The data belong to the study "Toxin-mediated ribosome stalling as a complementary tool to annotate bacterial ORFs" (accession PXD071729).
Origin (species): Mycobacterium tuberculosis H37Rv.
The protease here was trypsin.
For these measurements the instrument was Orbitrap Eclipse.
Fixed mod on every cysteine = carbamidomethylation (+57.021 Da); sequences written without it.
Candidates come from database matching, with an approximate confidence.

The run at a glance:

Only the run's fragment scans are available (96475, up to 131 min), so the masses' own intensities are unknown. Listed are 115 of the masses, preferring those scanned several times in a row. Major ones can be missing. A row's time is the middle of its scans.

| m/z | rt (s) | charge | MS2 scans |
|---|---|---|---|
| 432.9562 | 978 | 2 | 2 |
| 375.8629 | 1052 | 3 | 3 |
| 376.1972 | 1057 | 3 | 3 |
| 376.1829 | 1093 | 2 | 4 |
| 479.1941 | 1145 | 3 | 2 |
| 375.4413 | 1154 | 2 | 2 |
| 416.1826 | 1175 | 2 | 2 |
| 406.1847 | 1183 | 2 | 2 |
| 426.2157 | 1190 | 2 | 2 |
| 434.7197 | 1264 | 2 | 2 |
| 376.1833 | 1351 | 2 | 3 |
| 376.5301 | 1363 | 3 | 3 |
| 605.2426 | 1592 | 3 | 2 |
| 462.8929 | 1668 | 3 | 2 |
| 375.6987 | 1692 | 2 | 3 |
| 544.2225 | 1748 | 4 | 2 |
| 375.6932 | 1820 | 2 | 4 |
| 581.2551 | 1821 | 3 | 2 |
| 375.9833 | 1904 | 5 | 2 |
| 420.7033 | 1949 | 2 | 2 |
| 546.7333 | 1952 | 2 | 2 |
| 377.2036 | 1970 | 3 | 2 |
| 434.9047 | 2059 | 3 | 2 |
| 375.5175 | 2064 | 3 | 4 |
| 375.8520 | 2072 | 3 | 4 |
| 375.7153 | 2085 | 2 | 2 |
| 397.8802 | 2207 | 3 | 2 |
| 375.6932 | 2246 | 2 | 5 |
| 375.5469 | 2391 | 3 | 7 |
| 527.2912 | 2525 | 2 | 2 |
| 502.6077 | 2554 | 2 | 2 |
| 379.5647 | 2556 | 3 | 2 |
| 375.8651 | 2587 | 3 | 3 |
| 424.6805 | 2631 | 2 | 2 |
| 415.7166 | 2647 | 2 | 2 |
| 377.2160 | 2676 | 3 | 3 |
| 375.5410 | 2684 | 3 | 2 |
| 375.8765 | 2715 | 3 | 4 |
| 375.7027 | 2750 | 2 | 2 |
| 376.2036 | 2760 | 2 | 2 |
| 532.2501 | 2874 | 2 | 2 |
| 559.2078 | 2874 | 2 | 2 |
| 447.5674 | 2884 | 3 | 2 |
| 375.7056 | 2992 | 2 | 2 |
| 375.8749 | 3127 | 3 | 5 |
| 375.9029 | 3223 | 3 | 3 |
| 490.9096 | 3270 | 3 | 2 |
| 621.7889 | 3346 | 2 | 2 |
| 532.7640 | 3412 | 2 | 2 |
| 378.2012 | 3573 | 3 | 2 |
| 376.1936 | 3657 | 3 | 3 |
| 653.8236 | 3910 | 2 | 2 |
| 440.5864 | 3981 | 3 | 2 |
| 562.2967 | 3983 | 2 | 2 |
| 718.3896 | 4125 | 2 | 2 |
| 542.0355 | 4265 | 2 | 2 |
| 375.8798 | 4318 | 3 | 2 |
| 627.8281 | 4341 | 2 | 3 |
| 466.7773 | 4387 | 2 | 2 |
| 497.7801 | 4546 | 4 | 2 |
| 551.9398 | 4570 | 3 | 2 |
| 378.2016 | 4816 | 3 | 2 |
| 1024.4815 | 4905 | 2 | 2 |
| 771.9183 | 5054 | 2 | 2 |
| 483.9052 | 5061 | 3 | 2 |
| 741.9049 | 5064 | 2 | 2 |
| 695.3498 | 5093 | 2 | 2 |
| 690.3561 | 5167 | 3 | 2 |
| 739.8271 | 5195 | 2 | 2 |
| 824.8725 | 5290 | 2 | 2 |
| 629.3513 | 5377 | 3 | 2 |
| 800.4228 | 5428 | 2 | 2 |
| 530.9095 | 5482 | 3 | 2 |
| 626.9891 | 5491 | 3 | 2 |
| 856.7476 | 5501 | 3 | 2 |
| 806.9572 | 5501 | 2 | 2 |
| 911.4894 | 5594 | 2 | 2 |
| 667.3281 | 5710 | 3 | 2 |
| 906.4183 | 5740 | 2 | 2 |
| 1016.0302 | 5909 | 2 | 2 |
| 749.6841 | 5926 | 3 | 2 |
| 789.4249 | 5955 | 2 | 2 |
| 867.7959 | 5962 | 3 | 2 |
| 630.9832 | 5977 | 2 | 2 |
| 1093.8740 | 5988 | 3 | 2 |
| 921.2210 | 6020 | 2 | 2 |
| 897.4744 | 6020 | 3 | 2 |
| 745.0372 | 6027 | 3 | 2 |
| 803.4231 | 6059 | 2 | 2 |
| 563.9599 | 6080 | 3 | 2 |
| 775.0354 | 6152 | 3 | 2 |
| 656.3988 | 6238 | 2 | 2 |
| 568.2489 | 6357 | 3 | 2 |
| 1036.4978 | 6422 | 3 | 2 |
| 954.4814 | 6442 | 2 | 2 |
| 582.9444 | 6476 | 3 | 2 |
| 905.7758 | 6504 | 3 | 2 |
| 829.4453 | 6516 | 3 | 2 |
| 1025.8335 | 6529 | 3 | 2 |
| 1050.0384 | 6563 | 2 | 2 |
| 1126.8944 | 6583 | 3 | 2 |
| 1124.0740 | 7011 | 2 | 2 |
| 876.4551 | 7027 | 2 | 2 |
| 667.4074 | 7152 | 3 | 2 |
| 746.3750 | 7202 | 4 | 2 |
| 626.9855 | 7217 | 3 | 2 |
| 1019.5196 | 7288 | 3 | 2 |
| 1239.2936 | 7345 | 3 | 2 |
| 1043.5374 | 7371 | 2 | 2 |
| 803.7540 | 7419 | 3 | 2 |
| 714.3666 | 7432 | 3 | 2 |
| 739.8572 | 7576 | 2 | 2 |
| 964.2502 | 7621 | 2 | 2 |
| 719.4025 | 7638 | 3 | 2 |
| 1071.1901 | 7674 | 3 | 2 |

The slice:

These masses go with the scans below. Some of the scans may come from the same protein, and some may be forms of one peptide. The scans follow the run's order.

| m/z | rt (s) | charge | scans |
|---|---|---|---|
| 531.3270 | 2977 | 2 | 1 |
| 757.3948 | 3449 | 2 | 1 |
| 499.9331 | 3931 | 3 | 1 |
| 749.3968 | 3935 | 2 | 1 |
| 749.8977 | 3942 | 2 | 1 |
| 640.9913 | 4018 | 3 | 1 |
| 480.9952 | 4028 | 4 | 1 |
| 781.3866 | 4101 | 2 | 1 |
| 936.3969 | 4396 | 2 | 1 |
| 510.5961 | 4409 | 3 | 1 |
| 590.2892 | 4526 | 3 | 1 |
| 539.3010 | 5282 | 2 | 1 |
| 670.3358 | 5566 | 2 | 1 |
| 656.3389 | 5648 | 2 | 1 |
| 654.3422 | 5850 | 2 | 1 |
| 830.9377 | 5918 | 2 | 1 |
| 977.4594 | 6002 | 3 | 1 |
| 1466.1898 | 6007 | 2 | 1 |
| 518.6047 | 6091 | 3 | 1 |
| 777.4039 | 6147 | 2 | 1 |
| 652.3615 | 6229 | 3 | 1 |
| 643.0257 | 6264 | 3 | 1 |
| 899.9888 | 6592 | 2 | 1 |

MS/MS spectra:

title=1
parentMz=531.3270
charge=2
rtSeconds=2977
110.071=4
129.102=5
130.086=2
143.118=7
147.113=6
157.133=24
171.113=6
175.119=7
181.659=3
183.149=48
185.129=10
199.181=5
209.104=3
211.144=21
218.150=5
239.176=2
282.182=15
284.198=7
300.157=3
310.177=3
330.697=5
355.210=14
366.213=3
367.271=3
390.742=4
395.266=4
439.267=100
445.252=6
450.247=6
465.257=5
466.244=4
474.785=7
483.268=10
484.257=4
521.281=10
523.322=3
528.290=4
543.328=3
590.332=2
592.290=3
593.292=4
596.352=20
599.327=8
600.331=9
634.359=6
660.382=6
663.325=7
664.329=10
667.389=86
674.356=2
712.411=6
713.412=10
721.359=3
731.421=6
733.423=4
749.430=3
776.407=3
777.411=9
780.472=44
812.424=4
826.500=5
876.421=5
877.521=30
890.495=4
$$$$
Top hit: LAPLAIQHAK [very strong]
Protein: Probable enoyl-CoA hydratase EchA6 (echA6, P9WNP1)
Peak labels: [(147.113, "y1"), (218.150, "y2"), (355.210, "y3"), (483.268, "y4"), (596.352, "y5"), (667.389, "y6"), (780.472, "y7"), (390.742, "y7++"), (877.521, "y8"), (439.267, "y8++"), (474.785, "y9++"), (185.129, "b2"), (282.182, "b3"), (395.266, "b4"), (129.102, "y1-H2O"), (130.086, "y1-NH3"), (465.257, "y4-H2O"), (466.244, "y4-NH3"), (826.500, "b8-H2O"), (157.133, "a2"), (367.271, "a4"), (183.149, "internal PL-CO"), (209.104, "internal HA"), (211.144, "internal PL"), (450.247, "internal AIQH"), (523.322, "internal PLAIQ"), (660.382, "internal PLAIQH"), (110.071, "imm H")]
Further peaks fit a co-eluting peptide: AVILAM[Oxidation]GAAAR, charge 2, m/z 530.30; its peaks: b2 171.113, y1 175.119, b3 284.198, y5 445.252, y6 592.290, y7 663.325, y8 776.407

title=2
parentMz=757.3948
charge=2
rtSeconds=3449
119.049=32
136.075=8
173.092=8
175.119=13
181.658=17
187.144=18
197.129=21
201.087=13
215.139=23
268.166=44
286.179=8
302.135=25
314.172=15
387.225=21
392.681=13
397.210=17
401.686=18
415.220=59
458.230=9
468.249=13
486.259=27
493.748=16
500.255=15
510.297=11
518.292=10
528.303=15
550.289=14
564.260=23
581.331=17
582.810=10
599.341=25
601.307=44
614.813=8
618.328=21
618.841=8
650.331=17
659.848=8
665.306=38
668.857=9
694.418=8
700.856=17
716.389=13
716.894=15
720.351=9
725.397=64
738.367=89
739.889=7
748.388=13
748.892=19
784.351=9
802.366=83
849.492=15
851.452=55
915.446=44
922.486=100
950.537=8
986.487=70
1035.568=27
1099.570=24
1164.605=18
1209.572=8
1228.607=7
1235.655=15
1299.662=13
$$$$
Top hit: LTAEIALHTGM[Oxidation]ANR [very strong]
Protein: Probable enoyl-CoA hydratase EchA6 (echA6, P9WNP1)
Peak labels: [(175.119, "y1"), (564.260, "y5"), (665.306, "y6"), (802.366, "y7"), (401.686, "y7++"), (915.446, "y8"), (458.230, "y8++"), (986.487, "y9"), (493.748, "y9++"), (1099.570, "y10"), (550.289, "y10++"), (1228.607, "y11"), (614.813, "y11++"), (1299.662, "y12"), (650.331, "y12++"), (700.856, "y13++"), (215.139, "b2"), (286.179, "b3"), (415.220, "b4"), (528.303, "b5"), (599.341, "b6"), (849.492, "b8"), (950.537, "b9"), (601.307, "y6-CH4SO"), (738.367, "y7-CH4SO"), (784.351, "y7-H2O"), (392.681, "y7-H2O++"), (851.452, "y8-CH4SO"), (922.486, "y9-CH4SO"), (1035.568, "y10-CH4SO"), (518.292, "y10-CH4SO++"), (582.810, "y11-CH4SO++"), (1235.655, "y12-CH4SO"), (618.328, "y12-CH4SO++"), (668.857, "y13-CH4SO++"), (197.129, "b2-H2O"), (268.166, "b3-H2O"), (397.210, "b4-H2O"), (510.297, "b5-H2O"), (581.331, "b6-H2O"), (694.418, "b7-H2O"), (187.144, "a2"), (387.225, "a4"), (725.397, "parent-CH4SO++"), (748.388, "parent-H2O++"), (748.892, "parent-NH3++"), (173.092, "internal TA"), (201.087, "internal AE"), (302.135, "internal TAE"), (314.172, "internal AEI")]

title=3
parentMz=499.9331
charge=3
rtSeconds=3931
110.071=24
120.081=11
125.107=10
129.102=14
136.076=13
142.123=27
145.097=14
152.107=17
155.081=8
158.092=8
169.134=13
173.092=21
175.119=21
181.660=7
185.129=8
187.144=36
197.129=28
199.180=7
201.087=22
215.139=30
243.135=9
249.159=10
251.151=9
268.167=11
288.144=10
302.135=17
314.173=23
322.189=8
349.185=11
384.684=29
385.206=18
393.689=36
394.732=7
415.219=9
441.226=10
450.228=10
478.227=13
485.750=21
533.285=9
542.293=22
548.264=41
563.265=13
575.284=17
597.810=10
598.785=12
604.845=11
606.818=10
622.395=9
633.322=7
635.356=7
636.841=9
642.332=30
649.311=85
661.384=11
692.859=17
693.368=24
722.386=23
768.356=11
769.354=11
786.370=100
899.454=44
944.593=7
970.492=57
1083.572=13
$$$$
Against scan 2, the neutral mass is about 16.00 Da lighter. The peaks in common include that scan's b2, b4 and y1. Moved by the same mass, divided by the ion's charge: that scan's y5 to 548.264, y6 to 649.311, y7 to 786.370, y7++ to 393.689, y8 to 899.454.
Top hit: LTAEIALHTGMANR [very strong]
Protein: Probable enoyl-CoA hydratase EchA6 (echA6, P9WNP1)
Peak labels: [(175.119, "y1"), (548.264, "y5"), (649.311, "y6"), (786.370, "y7"), (393.689, "y7++"), (899.454, "y8"), (450.228, "y8++"), (970.492, "y9"), (485.750, "y9++"), (1083.572, "y10"), (542.293, "y10++"), (606.818, "y11++"), (642.332, "y12++"), (692.859, "y13++"), (215.139, "b2"), (415.219, "b4"), (158.092, "y1-NH3"), (768.356, "y7-H2O"), (384.684, "y7-H2O++"), (441.226, "y8-H2O++"), (533.285, "y10-H2O++"), (597.810, "y11-H2O++"), (633.322, "y12-H2O++"), (197.129, "b2-H2O"), (268.167, "b3-H2O"), (187.144, "a2"), (145.097, "internal TA-CO"), (155.081, "internal TA-H2O"), (173.092, "internal TA"), (185.129, "internal IA"), (201.087, "internal AE"), (243.135, "internal EI"), (251.151, "internal LH"), (302.135, "internal TAE"), (314.173, "internal AEI"), (322.189, "internal ALH"), (385.206, "internal AEIA"), (110.071, "imm H"), (769.354, "y7-H2O 13C")]

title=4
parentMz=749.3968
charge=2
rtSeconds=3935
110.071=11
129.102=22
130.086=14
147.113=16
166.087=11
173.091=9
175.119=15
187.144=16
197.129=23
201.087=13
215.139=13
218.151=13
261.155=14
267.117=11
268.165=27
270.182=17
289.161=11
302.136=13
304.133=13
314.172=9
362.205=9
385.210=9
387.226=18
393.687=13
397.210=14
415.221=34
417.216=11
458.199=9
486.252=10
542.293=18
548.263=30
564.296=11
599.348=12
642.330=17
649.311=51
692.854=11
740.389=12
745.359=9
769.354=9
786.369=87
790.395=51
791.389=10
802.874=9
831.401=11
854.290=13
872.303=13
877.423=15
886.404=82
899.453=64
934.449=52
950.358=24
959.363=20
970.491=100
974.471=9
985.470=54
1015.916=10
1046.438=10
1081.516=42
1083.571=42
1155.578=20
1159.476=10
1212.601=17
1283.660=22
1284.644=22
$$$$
Same neutral mass as scan 3, at another charge and at about the same time. Recurring here: scan 3's y7, y7++, y8, y9, y10, y10++, y12++ and y13++.
Top hit: LTAEIALHTGMANR [very strong]
Protein: Probable enoyl-CoA hydratase EchA6 (echA6, P9WNP1)
Peak labels: [(175.119, "y1"), (289.161, "y2"), (548.263, "y5"), (649.311, "y6"), (786.369, "y7"), (393.687, "y7++"), (899.453, "y8"), (970.491, "y9"), (1083.571, "y10"), (542.293, "y10++"), (1212.601, "y11"), (1283.660, "y12"), (642.330, "y12++"), (692.854, "y13++"), (215.139, "b2"), (415.221, "b4"), (599.348, "b6"), (769.354, "y7-NH3"), (197.129, "b2-H2O"), (268.165, "b3-H2O"), (397.210, "b4-H2O"), (187.144, "a2"), (387.226, "a4"), (740.389, "parent-H2O++"), (173.091, "internal TA"), (201.087, "internal AE"), (302.136, "internal TAE"), (314.172, "internal AEI"), (385.210, "internal AEIA"), (110.071, "imm H")]
Further peaks fit a co-eluting peptide: IGVM[Oxidation]FGSPETTTGGK, charge 2, m/z 749.37; its peaks: y1 147.113, y3 261.155, b3 270.182, y4 362.205, b4 417.216, y6 564.296, y8 790.395, y9 877.423, y10 934.449, y11 1081.516

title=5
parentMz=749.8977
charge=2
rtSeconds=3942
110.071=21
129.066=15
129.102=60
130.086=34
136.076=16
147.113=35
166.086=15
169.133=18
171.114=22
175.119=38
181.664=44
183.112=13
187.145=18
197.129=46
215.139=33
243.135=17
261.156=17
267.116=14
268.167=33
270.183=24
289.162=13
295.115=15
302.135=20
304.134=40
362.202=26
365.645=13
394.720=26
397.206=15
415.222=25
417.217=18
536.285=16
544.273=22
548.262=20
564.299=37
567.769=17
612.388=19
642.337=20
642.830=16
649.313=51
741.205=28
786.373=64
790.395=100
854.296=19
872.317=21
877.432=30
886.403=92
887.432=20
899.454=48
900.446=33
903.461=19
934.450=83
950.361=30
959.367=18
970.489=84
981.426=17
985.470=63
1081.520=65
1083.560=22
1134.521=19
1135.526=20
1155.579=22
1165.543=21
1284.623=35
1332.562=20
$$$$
Top hit: LTAEIALHTGMANR at M+1 [very strong]
Protein: Probable enoyl-CoA hydratase EchA6 (echA6, P9WNP1)
Peak labels: [(175.119, "y1"), (289.162, "y2"), (548.262, "y5"), (649.313, "y6"), (786.373, "y7"), (899.454, "y8"), (970.489, "y9"), (1083.560, "y10"), (642.337, "y12++"), (215.139, "b2"), (415.222, "b4"), (197.129, "b2-H2O"), (268.167, "b3-H2O"), (397.206, "b4-H2O"), (187.145, "a2"), (302.135, "internal TAE"), (110.071, "imm H")]

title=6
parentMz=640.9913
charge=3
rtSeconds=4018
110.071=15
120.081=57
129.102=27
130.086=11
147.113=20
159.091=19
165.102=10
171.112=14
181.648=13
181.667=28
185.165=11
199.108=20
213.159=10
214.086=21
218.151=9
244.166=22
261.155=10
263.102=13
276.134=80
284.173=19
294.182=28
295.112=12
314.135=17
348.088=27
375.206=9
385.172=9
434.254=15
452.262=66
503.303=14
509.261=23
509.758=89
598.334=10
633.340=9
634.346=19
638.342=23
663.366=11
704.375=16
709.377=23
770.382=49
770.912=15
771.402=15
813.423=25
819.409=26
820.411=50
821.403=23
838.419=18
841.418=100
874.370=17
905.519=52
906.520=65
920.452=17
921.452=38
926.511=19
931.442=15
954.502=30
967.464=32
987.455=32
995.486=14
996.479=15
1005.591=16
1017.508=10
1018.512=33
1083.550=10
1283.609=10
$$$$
Top hit: RVLNDDGAIEEAWPAHK [very strong]
Protein: Probable enoyl-CoA hydratase EchA6 (echA6, P9WNP1)
Peak labels: [(147.113, "y1"), (284.173, "y2"), (452.262, "y4"), (638.342, "y5"), (709.377, "y6"), (838.419, "y7"), (967.464, "y8"), (598.334, "b5"), (770.382, "b7"), (841.418, "b8"), (954.502, "b9"), (1083.550, "b10"), (1283.609, "b12"), (819.409, "b15++"), (129.102, "y1-H2O"), (130.086, "y1-NH3"), (434.254, "y4-H2O"), (820.411, "y7-H2O"), (821.403, "y7-NH3"), (120.081, "b2-NH3++"), (813.423, "a8"), (926.511, "a9"), (110.071, "imm H"), (159.091, "imm W")]
Further peaks fit a co-eluting peptide: FDPTDAAMAAAAK, charge 2, m/z 640.30; its peaks: y2 218.151, b2 263.102, y7 633.340, y8 704.375, y10 920.452, y11 1017.508

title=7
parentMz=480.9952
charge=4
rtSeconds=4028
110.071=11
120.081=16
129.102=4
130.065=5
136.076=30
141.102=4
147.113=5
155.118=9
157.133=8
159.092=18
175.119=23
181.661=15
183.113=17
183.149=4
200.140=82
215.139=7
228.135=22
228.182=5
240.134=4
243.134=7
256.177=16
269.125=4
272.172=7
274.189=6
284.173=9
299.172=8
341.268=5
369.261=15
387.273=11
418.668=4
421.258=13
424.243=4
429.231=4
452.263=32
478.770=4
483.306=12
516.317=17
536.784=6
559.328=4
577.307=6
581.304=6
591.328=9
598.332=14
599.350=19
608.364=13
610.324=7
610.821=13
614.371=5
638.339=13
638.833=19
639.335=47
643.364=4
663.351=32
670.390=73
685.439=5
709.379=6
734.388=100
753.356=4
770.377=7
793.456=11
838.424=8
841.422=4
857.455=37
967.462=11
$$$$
The same neutral mass as scan 6, in a different charge state and at about the same time. Shared peaks include scan 6's b8, y1, y2, y4, y5, y6, y7 and y8.
Top hit: RVLNDDGAIEEAWPAHK [very strong]
Protein: Probable enoyl-CoA hydratase EchA6 (echA6, P9WNP1)
Peak labels: [(147.113, "y1"), (284.173, "y2"), (452.263, "y4"), (638.339, "y5"), (709.379, "y6"), (838.424, "y7"), (967.462, "y8"), (256.177, "b2"), (369.261, "b3"), (483.306, "b4"), (598.332, "b5"), (770.377, "b7"), (841.422, "b8"), (129.102, "y1-H2O"), (120.081, "b2-NH3++"), (581.304, "b5-NH3"), (753.356, "b7-NH3"), (228.182, "a2"), (341.268, "a3"), (110.071, "imm H"), (159.092, "imm W")]

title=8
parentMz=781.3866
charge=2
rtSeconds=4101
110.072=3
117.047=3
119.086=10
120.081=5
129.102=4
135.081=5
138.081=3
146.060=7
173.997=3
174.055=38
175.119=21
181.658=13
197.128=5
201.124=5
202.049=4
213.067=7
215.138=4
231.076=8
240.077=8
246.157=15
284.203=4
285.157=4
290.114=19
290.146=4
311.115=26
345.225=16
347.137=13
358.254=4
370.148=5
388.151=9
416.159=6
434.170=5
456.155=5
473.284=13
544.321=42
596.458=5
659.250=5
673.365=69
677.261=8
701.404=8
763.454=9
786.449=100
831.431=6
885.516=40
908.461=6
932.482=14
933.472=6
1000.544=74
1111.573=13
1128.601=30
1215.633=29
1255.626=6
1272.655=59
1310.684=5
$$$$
Top hit: AW[Dioxidation]GSQDVIEAQVAR [strong]
Protein: Probable enoyl-CoA hydratase EchA6 (echA6, P9WNP1)
Peak labels: [(175.119, "y1"), (246.157, "y2"), (345.225, "y3"), (473.284, "y4"), (544.321, "y5"), (673.365, "y6"), (786.449, "y7"), (885.516, "y8"), (1000.544, "y9"), (1128.601, "y10"), (1215.633, "y11"), (1272.655, "y12"), (290.114, "b2"), (347.137, "b3"), (434.170, "b4"), (677.261, "b6"), (1111.573, "y10-NH3"), (1255.626, "y12-NH3"), (416.159, "b4-H2O"), (659.250, "b6-H2O")]

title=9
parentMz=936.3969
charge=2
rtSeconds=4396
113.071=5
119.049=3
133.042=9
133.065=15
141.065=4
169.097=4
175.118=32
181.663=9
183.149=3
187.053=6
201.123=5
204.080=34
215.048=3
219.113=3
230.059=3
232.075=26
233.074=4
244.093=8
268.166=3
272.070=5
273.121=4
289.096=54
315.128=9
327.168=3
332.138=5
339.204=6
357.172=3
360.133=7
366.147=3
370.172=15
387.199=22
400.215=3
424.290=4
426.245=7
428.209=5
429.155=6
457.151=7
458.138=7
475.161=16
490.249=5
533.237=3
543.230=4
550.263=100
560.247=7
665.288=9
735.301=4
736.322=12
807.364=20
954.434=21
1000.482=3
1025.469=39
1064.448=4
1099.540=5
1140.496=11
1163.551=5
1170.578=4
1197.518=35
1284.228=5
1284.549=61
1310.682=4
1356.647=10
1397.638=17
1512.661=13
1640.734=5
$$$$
Top hit: CAGADLSGDAFAADYPDR [very strong]
Protein: Probable enoyl-CoA hydratase EchA6 (echA6, P9WNP1)
Peak labels: [(175.118, "y1"), (387.199, "y3"), (550.263, "y4"), (665.288, "y5"), (736.322, "y6"), (807.364, "y7"), (954.434, "y8"), (1025.469, "y9"), (1140.496, "y10"), (1197.518, "y11"), (1284.549, "y12"), (1397.638, "y13"), (1512.661, "y14"), (1640.734, "y16"), (232.075, "b2"), (289.096, "b3"), (360.133, "b4"), (475.161, "b5"), (273.121, "y2-NH3"), (370.172, "y3-NH3"), (533.237, "y4-NH3"), (457.151, "b5-H2O"), (133.042, "a1"), (204.080, "a2"), (332.138, "a4"), (201.123, "internal LS"), (219.113, "internal AF"), (244.093, "internal GAD"), (315.128, "internal AGAD")]

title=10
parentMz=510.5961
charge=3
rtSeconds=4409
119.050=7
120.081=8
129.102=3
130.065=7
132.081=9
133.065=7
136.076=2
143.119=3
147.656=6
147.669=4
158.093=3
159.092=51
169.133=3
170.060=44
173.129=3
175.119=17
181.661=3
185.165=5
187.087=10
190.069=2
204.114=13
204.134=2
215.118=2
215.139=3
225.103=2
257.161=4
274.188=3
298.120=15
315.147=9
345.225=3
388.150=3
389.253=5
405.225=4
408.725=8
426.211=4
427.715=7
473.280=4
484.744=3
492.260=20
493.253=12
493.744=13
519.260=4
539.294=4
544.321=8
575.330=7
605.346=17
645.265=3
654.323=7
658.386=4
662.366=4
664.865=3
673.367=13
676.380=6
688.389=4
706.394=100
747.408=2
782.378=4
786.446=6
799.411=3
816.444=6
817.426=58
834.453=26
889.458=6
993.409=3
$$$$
Relative to scan 8, this peptide measures about 31.99 Da lighter. The peaks in common include that scan's y1, y3, y4, y5, y6 and y7. Shifted by that mass: scan 8's b3 to 315.147, b6 to 645.265.
Top hit: AWGSQDVIEAQVAR [strong]
Protein: Probable enoyl-CoA hydratase EchA6 (echA6, P9WNP1)
Peak labels: [(175.119, "y1"), (345.225, "y3"), (473.280, "y4"), (544.321, "y5"), (673.367, "y6"), (786.446, "y7"), (315.147, "b3"), (645.265, "b6"), (158.093, "y1-NH3"), (492.260, "y9-NH3++"), (388.150, "internal GSQD"), (159.092, "imm W")]
Further peaks fit a co-eluting peptide: RPDGLDQATWLTR, charge 3, m/z 510.27; its peaks: y3 389.253, b4 426.211, b5 539.294, y4 575.330, b6 654.323, y5 676.380, b7 782.378

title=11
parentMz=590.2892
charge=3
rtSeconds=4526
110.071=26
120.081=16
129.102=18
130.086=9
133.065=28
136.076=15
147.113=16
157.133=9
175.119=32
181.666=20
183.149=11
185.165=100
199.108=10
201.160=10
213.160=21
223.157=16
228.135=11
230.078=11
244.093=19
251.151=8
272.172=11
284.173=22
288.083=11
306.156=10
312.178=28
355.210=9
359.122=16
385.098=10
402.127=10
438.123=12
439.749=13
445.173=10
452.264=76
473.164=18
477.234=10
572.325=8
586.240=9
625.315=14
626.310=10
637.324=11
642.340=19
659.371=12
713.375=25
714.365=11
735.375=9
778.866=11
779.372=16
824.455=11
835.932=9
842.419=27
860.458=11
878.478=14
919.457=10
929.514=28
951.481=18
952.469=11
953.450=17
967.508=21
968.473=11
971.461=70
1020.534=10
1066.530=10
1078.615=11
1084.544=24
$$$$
Against scan 7, the neutral mass is about 152.11 Da lighter. The peaks in common include that scan's y1, y2 and y4.
Top hit: VLNDDGAIEEAW[Trp->Kynurenin]PAHK [strong]
Protein: Probable enoyl-CoA hydratase EchA6 (echA6, P9WNP1)
Peak labels: [(147.113, "y1"), (284.173, "y2"), (355.210, "y3"), (452.264, "y4"), (642.340, "y5"), (713.375, "y6"), (842.419, "y7"), (971.461, "y8"), (1084.544, "y9"), (213.160, "b2"), (129.102, "y1-H2O"), (130.086, "y1-NH3"), (625.315, "y5-NH3"), (953.450, "y8-H2O"), (477.234, "y8-H2O++"), (1066.530, "y9-H2O"), (185.165, "a2"), (228.135, "internal LN"), (230.078, "internal ND"), (244.093, "internal DGA"), (288.083, "internal DDG"), (306.156, "internal PAH"), (359.122, "internal DDGA"), (402.127, "internal NDDG"), (110.071, "imm H")]

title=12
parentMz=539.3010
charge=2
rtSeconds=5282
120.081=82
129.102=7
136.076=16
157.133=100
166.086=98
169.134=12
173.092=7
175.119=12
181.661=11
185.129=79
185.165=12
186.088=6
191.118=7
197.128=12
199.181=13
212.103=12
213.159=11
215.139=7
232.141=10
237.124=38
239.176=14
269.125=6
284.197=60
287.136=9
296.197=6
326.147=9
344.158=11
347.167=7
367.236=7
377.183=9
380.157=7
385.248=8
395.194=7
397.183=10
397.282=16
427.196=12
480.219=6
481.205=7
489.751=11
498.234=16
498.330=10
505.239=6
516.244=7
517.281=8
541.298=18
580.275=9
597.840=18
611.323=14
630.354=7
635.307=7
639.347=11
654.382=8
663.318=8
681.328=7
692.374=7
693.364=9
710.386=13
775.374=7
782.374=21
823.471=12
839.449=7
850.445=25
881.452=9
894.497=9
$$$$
Top hit: AIVLTGQGTAF [very strong]
Protein: Probable enoyl-CoA hydratase EchA6 (echA6, P9WNP1)
Peak labels: [(166.086, "y1"), (237.124, "y2"), (395.194, "y4"), (580.275, "y6"), (681.328, "y7"), (185.129, "b2"), (284.197, "b3"), (397.282, "b4"), (498.330, "b5"), (377.183, "y4-H2O"), (505.239, "y5-H2O"), (663.318, "y7-H2O"), (823.471, "b9-H2O"), (157.133, "a2"), (173.092, "internal TA"), (185.165, "internal IV-CO"), (186.088, "internal GQ"), (197.128, "internal LT-H2O"), (213.159, "internal IV"), (215.139, "internal LT"), (269.125, "internal TGQ-H2O"), (287.136, "internal TGQ"), (344.158, "internal TGQG"), (120.081, "imm F")]

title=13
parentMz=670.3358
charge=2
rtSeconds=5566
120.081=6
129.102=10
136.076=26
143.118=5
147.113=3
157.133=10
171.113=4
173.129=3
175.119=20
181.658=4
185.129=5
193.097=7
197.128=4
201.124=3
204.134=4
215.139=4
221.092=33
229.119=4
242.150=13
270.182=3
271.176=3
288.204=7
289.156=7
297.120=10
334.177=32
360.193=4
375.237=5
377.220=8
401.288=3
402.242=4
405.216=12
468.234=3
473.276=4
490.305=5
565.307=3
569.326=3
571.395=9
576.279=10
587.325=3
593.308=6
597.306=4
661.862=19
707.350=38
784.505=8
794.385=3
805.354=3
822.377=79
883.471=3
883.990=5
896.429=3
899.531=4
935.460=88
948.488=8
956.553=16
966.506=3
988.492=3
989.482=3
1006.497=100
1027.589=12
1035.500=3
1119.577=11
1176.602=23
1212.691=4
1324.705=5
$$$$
Top hit: YGLALDNW[Dioxidation]SIR [strong]
Protein: Probable enoyl-CoA hydratase EchA6 (echA6, P9WNP1)
Peak labels: [(175.119, "y1"), (288.204, "y2"), (375.237, "y3"), (593.308, "y4"), (707.350, "y5"), (822.377, "y6"), (935.460, "y7"), (468.234, "y7++"), (1006.497, "y8"), (1119.577, "y9"), (1176.602, "y10"), (221.092, "b2"), (334.177, "b3"), (405.216, "b4"), (271.176, "y2-NH3"), (576.279, "y4-NH3"), (805.354, "y6-NH3"), (988.492, "y8-H2O"), (193.097, "a2"), (377.220, "a4"), (143.118, "internal GL-CO"), (157.133, "internal LA-CO"), (171.113, "internal GL"), (173.129, "internal SI-CO"), (185.129, "internal LA"), (201.124, "internal SI"), (229.119, "internal LD"), (242.150, "internal GLA"), (136.076, "imm Y")]

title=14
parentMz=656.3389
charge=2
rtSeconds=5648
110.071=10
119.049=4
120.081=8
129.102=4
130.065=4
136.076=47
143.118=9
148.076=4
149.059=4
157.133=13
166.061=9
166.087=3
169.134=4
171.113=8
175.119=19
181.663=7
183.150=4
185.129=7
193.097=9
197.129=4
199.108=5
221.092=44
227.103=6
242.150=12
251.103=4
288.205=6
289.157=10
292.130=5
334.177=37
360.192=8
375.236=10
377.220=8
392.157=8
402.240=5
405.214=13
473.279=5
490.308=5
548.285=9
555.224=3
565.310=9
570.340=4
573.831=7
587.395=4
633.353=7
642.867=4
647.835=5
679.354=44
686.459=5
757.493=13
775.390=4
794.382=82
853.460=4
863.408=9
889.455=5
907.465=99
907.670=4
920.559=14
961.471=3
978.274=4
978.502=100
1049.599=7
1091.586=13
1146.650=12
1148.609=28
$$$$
Compared with scan 13, the neutral mass is about 27.99 Da lighter. Recurring here: that scan's b2, b3, b4, y1, y2 and y3. Moved by the same mass: that scan's y4 to 565.310, y5 to 679.354, y6 to 794.382, y7 to 907.465, y8 to 978.502.
Top hit: YGLALDNW[Trp->Kynurenin]SIR [strong]
Protein: Probable enoyl-CoA hydratase EchA6 (echA6, P9WNP1)
Peak labels: [(175.119, "y1"), (288.205, "y2"), (375.236, "y3"), (565.310, "y4"), (679.354, "y5"), (794.382, "y6"), (907.465, "y7"), (978.502, "y8"), (1091.586, "y9"), (1148.609, "y10"), (221.092, "b2"), (334.177, "b3"), (405.214, "b4"), (548.285, "y4-NH3"), (889.455, "y7-H2O"), (961.471, "y8-NH3"), (193.097, "a2"), (377.220, "a4"), (143.118, "internal GL-CO"), (157.133, "internal LA-CO"), (171.113, "internal GL"), (185.129, "internal LA"), (242.150, "internal GLA"), (392.157, "internal NW[Trp->Kynurenin]S"), (136.076, "imm Y")]

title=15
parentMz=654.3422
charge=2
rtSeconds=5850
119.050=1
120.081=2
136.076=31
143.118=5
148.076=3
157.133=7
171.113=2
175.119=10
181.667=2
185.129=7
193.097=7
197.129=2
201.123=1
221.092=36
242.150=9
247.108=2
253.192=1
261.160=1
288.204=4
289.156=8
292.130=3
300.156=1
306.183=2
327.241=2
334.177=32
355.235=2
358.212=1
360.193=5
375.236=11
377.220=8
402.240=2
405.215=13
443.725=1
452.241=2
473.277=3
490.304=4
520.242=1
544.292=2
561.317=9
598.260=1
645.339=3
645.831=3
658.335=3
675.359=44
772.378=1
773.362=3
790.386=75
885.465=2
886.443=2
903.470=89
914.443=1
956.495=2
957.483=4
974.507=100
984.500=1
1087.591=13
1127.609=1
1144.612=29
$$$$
Against scan 14, the neutral mass is about 3.99 Da lighter. Recurring here: scan 14's b2, b3, b4, y1, y2 and y3. Moved by the same mass: that scan's y4 to 561.317, y5 to 675.359, y6 to 790.386, y7 to 903.470, y8 to 974.507.
Top hit: YGLALDNWSIR [very strong]
Protein: Probable enoyl-CoA hydratase EchA6 (echA6, P9WNP1)
Peak labels: [(175.119, "y1"), (288.204, "y2"), (375.236, "y3"), (561.317, "y4"), (675.359, "y5"), (790.386, "y6"), (903.470, "y7"), (452.241, "y7++"), (974.507, "y8"), (1087.591, "y9"), (1144.612, "y10"), (221.092, "b2"), (334.177, "b3"), (405.215, "b4"), (358.212, "y3-NH3"), (658.335, "y5-NH3"), (772.378, "y6-H2O"), (773.362, "y6-NH3"), (885.465, "y7-H2O"), (886.443, "y7-NH3"), (443.725, "y7-NH3++"), (956.495, "y8-H2O"), (957.483, "y8-NH3"), (193.097, "a2"), (306.183, "a3"), (377.220, "a4"), (645.339, "parent-H2O++"), (645.831, "parent-NH3++"), (143.118, "internal GL-CO"), (157.133, "internal LA-CO"), (171.113, "internal GL"), (185.129, "internal LA"), (201.123, "internal SI"), (242.150, "internal GLA"), (300.156, "internal ALD"), (355.235, "internal GLAL"), (136.076, "imm Y")]

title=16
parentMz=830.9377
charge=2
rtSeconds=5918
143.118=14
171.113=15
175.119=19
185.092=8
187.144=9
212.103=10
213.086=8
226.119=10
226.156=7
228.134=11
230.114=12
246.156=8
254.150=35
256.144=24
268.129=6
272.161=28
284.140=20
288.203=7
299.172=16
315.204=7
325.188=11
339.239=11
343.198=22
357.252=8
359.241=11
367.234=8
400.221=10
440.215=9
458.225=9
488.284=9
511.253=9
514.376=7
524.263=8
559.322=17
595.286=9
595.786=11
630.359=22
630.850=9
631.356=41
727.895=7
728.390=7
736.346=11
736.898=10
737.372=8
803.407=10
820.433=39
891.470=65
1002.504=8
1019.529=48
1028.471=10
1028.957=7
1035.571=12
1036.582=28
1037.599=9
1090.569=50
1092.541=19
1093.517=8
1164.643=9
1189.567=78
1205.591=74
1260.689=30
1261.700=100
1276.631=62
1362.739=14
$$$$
Top hit: IGTLADAQAW[Trp->Kynurenin]AAEIAR [strong]
Protein: Probable enoyl-CoA hydratase EchA6 (echA6, P9WNP1)
Peak labels: [(175.119, "y1"), (246.156, "y2"), (359.241, "y3"), (488.284, "y4"), (559.322, "y5"), (630.359, "y6"), (820.433, "y7"), (891.470, "y8"), (1019.529, "y9"), (1090.569, "y10"), (1205.591, "y11"), (1276.631, "y12"), (171.113, "b2"), (272.161, "b3"), (803.407, "y7-NH3"), (1002.504, "y9-NH3"), (737.372, "y14-NH3++"), (254.150, "b3-H2O"), (367.234, "b4-H2O"), (143.118, "a2"), (343.198, "internal GTLA")]

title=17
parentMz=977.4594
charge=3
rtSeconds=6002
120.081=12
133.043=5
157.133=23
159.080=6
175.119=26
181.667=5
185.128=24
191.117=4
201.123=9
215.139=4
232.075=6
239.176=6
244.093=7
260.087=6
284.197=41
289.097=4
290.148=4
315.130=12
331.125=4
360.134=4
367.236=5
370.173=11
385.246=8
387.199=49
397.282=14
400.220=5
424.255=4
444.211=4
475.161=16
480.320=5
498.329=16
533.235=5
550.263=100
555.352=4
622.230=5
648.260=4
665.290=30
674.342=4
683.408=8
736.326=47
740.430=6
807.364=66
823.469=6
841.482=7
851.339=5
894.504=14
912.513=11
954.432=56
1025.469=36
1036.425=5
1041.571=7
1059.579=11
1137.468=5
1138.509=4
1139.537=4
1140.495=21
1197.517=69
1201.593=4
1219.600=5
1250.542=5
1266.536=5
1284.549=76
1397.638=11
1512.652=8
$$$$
Relative to scan 9, the neutral mass is about 1058.58 Da heavier. The peaks in common include that scan's y7, y8, y9, y10, y11, y12, y13 and y14.
Top hit: AIVLTGQGTAFCAGADLSGDAFAADYPDR [very strong]
Protein: Probable enoyl-CoA hydratase EchA6 (echA6, P9WNP1)
Peak labels: [(175.119, "y1"), (290.148, "y2"), (387.199, "y3"), (550.263, "y4"), (665.290, "y5"), (736.326, "y6"), (807.364, "y7"), (954.432, "y8"), (1025.469, "y9"), (1140.495, "y10"), (1197.517, "y11"), (1284.549, "y12"), (1397.638, "y13"), (1512.652, "y14"), (185.128, "b2"), (284.197, "b3"), (397.282, "b4"), (498.329, "b5"), (555.352, "b6"), (683.408, "b7"), (740.430, "b8"), (841.482, "b9"), (912.513, "b10"), (1059.579, "b11"), (370.173, "y3-NH3"), (533.235, "y4-NH3"), (648.260, "y5-NH3"), (1266.536, "y12-H2O"), (480.320, "b5-H2O"), (823.469, "b9-H2O"), (894.504, "b10-H2O"), (1041.571, "b11-H2O"), (1201.593, "b12-H2O"), (157.133, "a2"), (201.123, "internal LS"), (215.139, "internal LT"), (232.075, "internal CA"), (244.093, "internal GAD"), (260.087, "internal SGD"), (289.097, "internal CAG"), (315.130, "internal AGAD"), (331.125, "internal SGDA"), (360.134, "internal CAGA"), (400.220, "internal LTGQ"), (120.081, "imm F"), (133.043, "imm C(cam)")]

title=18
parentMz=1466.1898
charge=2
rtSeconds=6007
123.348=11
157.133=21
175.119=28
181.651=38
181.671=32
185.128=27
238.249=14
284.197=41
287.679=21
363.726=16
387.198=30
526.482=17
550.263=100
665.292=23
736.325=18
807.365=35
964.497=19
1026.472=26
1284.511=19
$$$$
Top hit: AIVLTGQGTAFCAGADLSGDAFAADYPDR at M+1 [strong]
Protein: Probable enoyl-CoA hydratase EchA6 (echA6, P9WNP1)
Peak labels: [(175.119, "y1"), (387.198, "y3"), (550.263, "y4"), (665.292, "y5"), (736.325, "y6"), (807.365, "y7"), (185.128, "b2"), (284.197, "b3"), (157.133, "a2")]

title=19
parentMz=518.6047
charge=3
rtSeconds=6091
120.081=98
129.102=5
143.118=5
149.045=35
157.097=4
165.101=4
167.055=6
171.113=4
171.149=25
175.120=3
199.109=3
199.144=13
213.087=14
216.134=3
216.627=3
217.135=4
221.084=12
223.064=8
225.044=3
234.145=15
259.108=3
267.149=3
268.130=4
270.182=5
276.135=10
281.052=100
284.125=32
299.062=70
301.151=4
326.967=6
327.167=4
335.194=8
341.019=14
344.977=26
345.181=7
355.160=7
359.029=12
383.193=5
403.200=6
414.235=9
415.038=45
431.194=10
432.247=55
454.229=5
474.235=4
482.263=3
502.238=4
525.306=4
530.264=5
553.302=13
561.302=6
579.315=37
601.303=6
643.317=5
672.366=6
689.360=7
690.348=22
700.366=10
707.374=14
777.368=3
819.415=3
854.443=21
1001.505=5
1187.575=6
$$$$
Top hit: VVAPDAFFQFPTSK [very strong]
Protein: Probable enoyl-CoA hydratase EchA6 (echA6, P9WNP1)
Peak labels: [(234.145, "y2"), (335.194, "y3"), (432.247, "y4"), (216.627, "y4++"), (579.315, "y5"), (707.374, "y6"), (854.443, "y7"), (1001.505, "y8"), (1187.575, "y10"), (199.144, "b2"), (270.182, "b3"), (482.263, "b5"), (553.302, "b6"), (700.366, "b7"), (129.102, "y1-H2O"), (216.134, "y2-H2O"), (414.235, "y4-H2O"), (561.302, "y5-H2O"), (689.360, "y6-H2O"), (690.348, "y6-NH3"), (171.149, "a2"), (525.306, "a6"), (143.118, "internal VA-CO"), (171.113, "internal VA"), (199.109, "internal PT"), (213.087, "internal PD"), (276.135, "internal FQ"), (284.125, "internal APD"), (355.160, "internal APDA"), (383.193, "internal VAPD"), (431.194, "internal PDAF"), (474.235, "internal QFPT"), (120.081, "imm F")]

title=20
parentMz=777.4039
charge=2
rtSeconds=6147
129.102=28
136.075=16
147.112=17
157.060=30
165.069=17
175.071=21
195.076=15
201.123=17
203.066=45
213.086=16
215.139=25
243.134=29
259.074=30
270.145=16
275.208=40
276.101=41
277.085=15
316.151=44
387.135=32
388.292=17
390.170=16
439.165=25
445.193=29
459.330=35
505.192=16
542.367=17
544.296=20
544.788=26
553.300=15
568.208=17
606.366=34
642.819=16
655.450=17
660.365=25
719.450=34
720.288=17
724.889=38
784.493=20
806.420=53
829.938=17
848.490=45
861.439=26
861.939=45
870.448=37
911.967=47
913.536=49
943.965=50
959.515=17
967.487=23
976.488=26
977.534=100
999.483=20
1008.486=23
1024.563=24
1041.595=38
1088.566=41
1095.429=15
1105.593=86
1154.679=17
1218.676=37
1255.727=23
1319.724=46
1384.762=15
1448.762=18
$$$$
Top hit: VVAPDAFFQFPTSK [weak]
Protein: Probable enoyl-CoA hydratase EchA6 (echA6, P9WNP1), if the peptide is right
Peak labels: [(147.112, "y1"), (642.819, "y11++"), (553.300, "b6"), (129.102, "y1-H2O")]

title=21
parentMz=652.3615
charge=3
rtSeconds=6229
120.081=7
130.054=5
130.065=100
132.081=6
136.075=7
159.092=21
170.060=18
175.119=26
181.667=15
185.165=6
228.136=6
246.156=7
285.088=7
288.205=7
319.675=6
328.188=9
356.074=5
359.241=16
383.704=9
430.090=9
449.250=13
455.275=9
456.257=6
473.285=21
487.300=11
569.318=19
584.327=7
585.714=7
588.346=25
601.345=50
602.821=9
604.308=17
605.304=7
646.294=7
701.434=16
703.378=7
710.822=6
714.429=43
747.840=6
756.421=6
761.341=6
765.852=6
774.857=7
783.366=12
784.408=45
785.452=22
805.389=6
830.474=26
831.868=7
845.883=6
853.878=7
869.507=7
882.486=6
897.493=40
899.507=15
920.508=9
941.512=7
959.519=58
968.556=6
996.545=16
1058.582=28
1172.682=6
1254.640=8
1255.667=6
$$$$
Top hit: RNALNSQLVEELTQAIR [very strong]
Protein: Probable enoyl-CoA hydratase EchA6 (echA6, P9WNP1)
Peak labels: [(175.119, "y1"), (288.205, "y2"), (359.241, "y3"), (487.300, "y4"), (588.346, "y5"), (701.434, "y6"), (830.474, "y7"), (959.519, "y8"), (1058.582, "y9"), (455.275, "b4"), (228.136, "b4++"), (569.318, "b5"), (784.408, "b7"), (897.493, "b8"), (449.250, "b8++"), (996.545, "b9"), (1254.640, "b11"), (941.512, "y8-H2O"), (319.675, "b6-H2O++"), (383.704, "b7-H2O++")]

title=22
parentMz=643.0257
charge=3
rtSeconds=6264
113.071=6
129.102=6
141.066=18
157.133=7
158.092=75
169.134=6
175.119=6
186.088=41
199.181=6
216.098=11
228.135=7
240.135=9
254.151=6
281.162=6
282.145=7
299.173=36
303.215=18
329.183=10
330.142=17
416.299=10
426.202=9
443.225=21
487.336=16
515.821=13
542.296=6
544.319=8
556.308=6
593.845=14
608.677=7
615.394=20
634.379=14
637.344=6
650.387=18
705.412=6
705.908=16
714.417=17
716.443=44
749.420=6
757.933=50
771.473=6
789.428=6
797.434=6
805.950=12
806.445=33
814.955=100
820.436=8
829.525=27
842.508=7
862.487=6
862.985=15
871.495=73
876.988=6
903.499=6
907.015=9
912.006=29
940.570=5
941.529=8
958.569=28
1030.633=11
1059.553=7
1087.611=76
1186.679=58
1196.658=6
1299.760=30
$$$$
Top hit: NALNSQLVEELTQAIRK [very strong]
Protein: Probable enoyl-CoA hydratase EchA6 (echA6, P9WNP1)
Peak labels: [(303.215, "y2"), (416.299, "y3"), (487.336, "y4"), (615.394, "y5"), (716.443, "y6"), (829.525, "y7"), (958.569, "y8"), (1087.611, "y9"), (1186.679, "y10"), (593.845, "y10++"), (1299.760, "y11"), (650.387, "y11++"), (714.417, "y12++"), (757.933, "y13++"), (814.955, "y14++"), (871.495, "y15++"), (907.015, "y16++"), (186.088, "b2"), (299.173, "b3"), (129.102, "y1-H2O"), (705.412, "y12-H2O++"), (705.908, "y12-NH3++"), (749.420, "y13-NH3++"), (805.950, "y14-H2O++"), (806.445, "y14-NH3++"), (862.487, "y15-H2O++"), (862.985, "y15-NH3++"), (281.162, "b3-H2O"), (282.145, "b3-NH3"), (158.092, "a2"), (216.098, "internal SQ"), (228.135, "internal LN"), (329.183, "internal SQL"), (330.142, "internal NSQ"), (443.225, "internal LNSQ")]

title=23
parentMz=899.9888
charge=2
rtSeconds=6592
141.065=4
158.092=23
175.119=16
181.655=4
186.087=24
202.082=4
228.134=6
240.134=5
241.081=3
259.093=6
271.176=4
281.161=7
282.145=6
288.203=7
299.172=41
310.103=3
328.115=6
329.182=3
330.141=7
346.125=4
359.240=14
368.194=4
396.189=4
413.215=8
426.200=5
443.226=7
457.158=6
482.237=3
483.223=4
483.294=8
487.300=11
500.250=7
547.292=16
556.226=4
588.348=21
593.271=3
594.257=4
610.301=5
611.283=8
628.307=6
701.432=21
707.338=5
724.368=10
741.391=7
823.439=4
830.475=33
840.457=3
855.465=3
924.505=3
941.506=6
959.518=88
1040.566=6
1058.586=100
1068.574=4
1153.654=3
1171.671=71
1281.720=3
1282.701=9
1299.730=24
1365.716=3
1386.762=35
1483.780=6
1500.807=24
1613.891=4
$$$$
Compared with scan 22, this peptide measures about 128.09 Da lighter. The peaks in common include scan 22's b2 and b3. Shifted by that mass: scan 22's y2 to 175.119 (y1 here), y3 to 288.203 (y2 here), y4 to 359.240 (y3 here), y5 to 487.300 (y4 here), y6 to 588.348 (y5 here).
Top hit: NALNSQLVEELTQAIR [very strong]
Protein: Probable enoyl-CoA hydratase EchA6 (echA6, P9WNP1)
Peak labels: [(175.119, "y1"), (288.203, "y2"), (359.240, "y3"), (487.300, "y4"), (588.348, "y5"), (701.432, "y6"), (830.475, "y7"), (959.518, "y8"), (1058.586, "y9"), (1171.671, "y10"), (1299.730, "y11"), (1386.762, "y12"), (1500.807, "y13"), (1613.891, "y14"), (186.087, "b2"), (299.172, "b3"), (413.215, "b4"), (500.250, "b5"), (628.307, "b6"), (741.391, "b7"), (840.457, "b8"), (941.506, "y8-H2O"), (1040.566, "y9-H2O"), (1153.654, "y10-H2O"), (1281.720, "y11-H2O"), (1282.701, "y11-NH3"), (1483.780, "y13-NH3"), (281.161, "b3-H2O"), (282.145, "b3-NH3"), (396.189, "b4-NH3"), (482.237, "b5-H2O"), (483.223, "b5-NH3"), (610.301, "b6-H2O"), (611.283, "b6-NH3"), (724.368, "b7-NH3"), (823.439, "b8-NH3"), (158.092, "a2"), (271.176, "a3"), (202.082, "internal NS"), (228.134, "internal LN"), (241.081, "internal EE-H2O"), (259.093, "internal EE"), (329.182, "internal SQL"), (330.141, "internal NSQ"), (443.226, "internal LNSQ")]

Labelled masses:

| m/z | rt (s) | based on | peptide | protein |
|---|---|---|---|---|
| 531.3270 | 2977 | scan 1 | LAPLAIQHAK | echA6 |
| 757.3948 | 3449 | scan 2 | LTAEIALHTGM[Oxidation]ANR | echA6 |
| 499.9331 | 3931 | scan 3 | LTAEIALHTGMANR | echA6 |
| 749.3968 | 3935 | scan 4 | LTAEIALHTGMANR | echA6 |
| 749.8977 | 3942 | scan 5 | LTAEIALHTGMANR at M+1 | echA6 |
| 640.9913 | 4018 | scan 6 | RVLNDDGAIEEAWPAHK | echA6 |
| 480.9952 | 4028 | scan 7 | RVLNDDGAIEEAWPAHK | echA6 |
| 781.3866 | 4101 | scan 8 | AW[Dioxidation]GSQDVIEAQVAR | echA6 |
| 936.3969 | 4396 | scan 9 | CAGADLSGDAFAADYPDR | echA6 |
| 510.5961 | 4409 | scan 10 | AWGSQDVIEAQVAR | echA6 |
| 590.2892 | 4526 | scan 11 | VLNDDGAIEEAW[Trp->Kynurenin]PAHK | echA6 |
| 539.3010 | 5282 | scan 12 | AIVLTGQGTAF | echA6 |
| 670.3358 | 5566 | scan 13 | YGLALDNW[Dioxidation]SIR | echA6 |
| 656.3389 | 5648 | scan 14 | YGLALDNW[Trp->Kynurenin]SIR | echA6 |
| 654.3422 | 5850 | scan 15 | YGLALDNWSIR | echA6 |
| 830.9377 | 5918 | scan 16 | IGTLADAQAW[Trp->Kynurenin]AAEIAR | echA6 |
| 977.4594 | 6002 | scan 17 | AIVLTGQGTAFCAGADLSGDAFAADYPDR | echA6 |
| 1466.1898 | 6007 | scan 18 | AIVLTGQGTAFCAGADLSGDAFAADYPDR at M+1 | echA6 |
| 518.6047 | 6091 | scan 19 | VVAPDAFFQFPTSK | echA6 |
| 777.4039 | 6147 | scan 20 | VVAPDAFFQFPTSK (uncertain) | echA6, if the peptide is right |
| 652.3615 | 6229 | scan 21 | RNALNSQLVEELTQAIR | echA6 |
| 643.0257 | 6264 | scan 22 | NALNSQLVEELTQAIRK | echA6 |
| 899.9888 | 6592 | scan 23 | NALNSQLVEELTQAIR | echA6 |

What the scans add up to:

- Scans 1, 2, 3, 4, 5, 6, 7, 8, 9, 10, 11, 12, 13, 14, 15, 16, 17, 18, 19, 21, 22 and 23: 14 peptides of Probable enoyl-CoA hydratase EchA6 (echA6, P9WNP1). These scans cover residues 21-38, 46-74, 112-136, 157-213 and 219-232 of its 243 residues. Scan 20 may belong here too.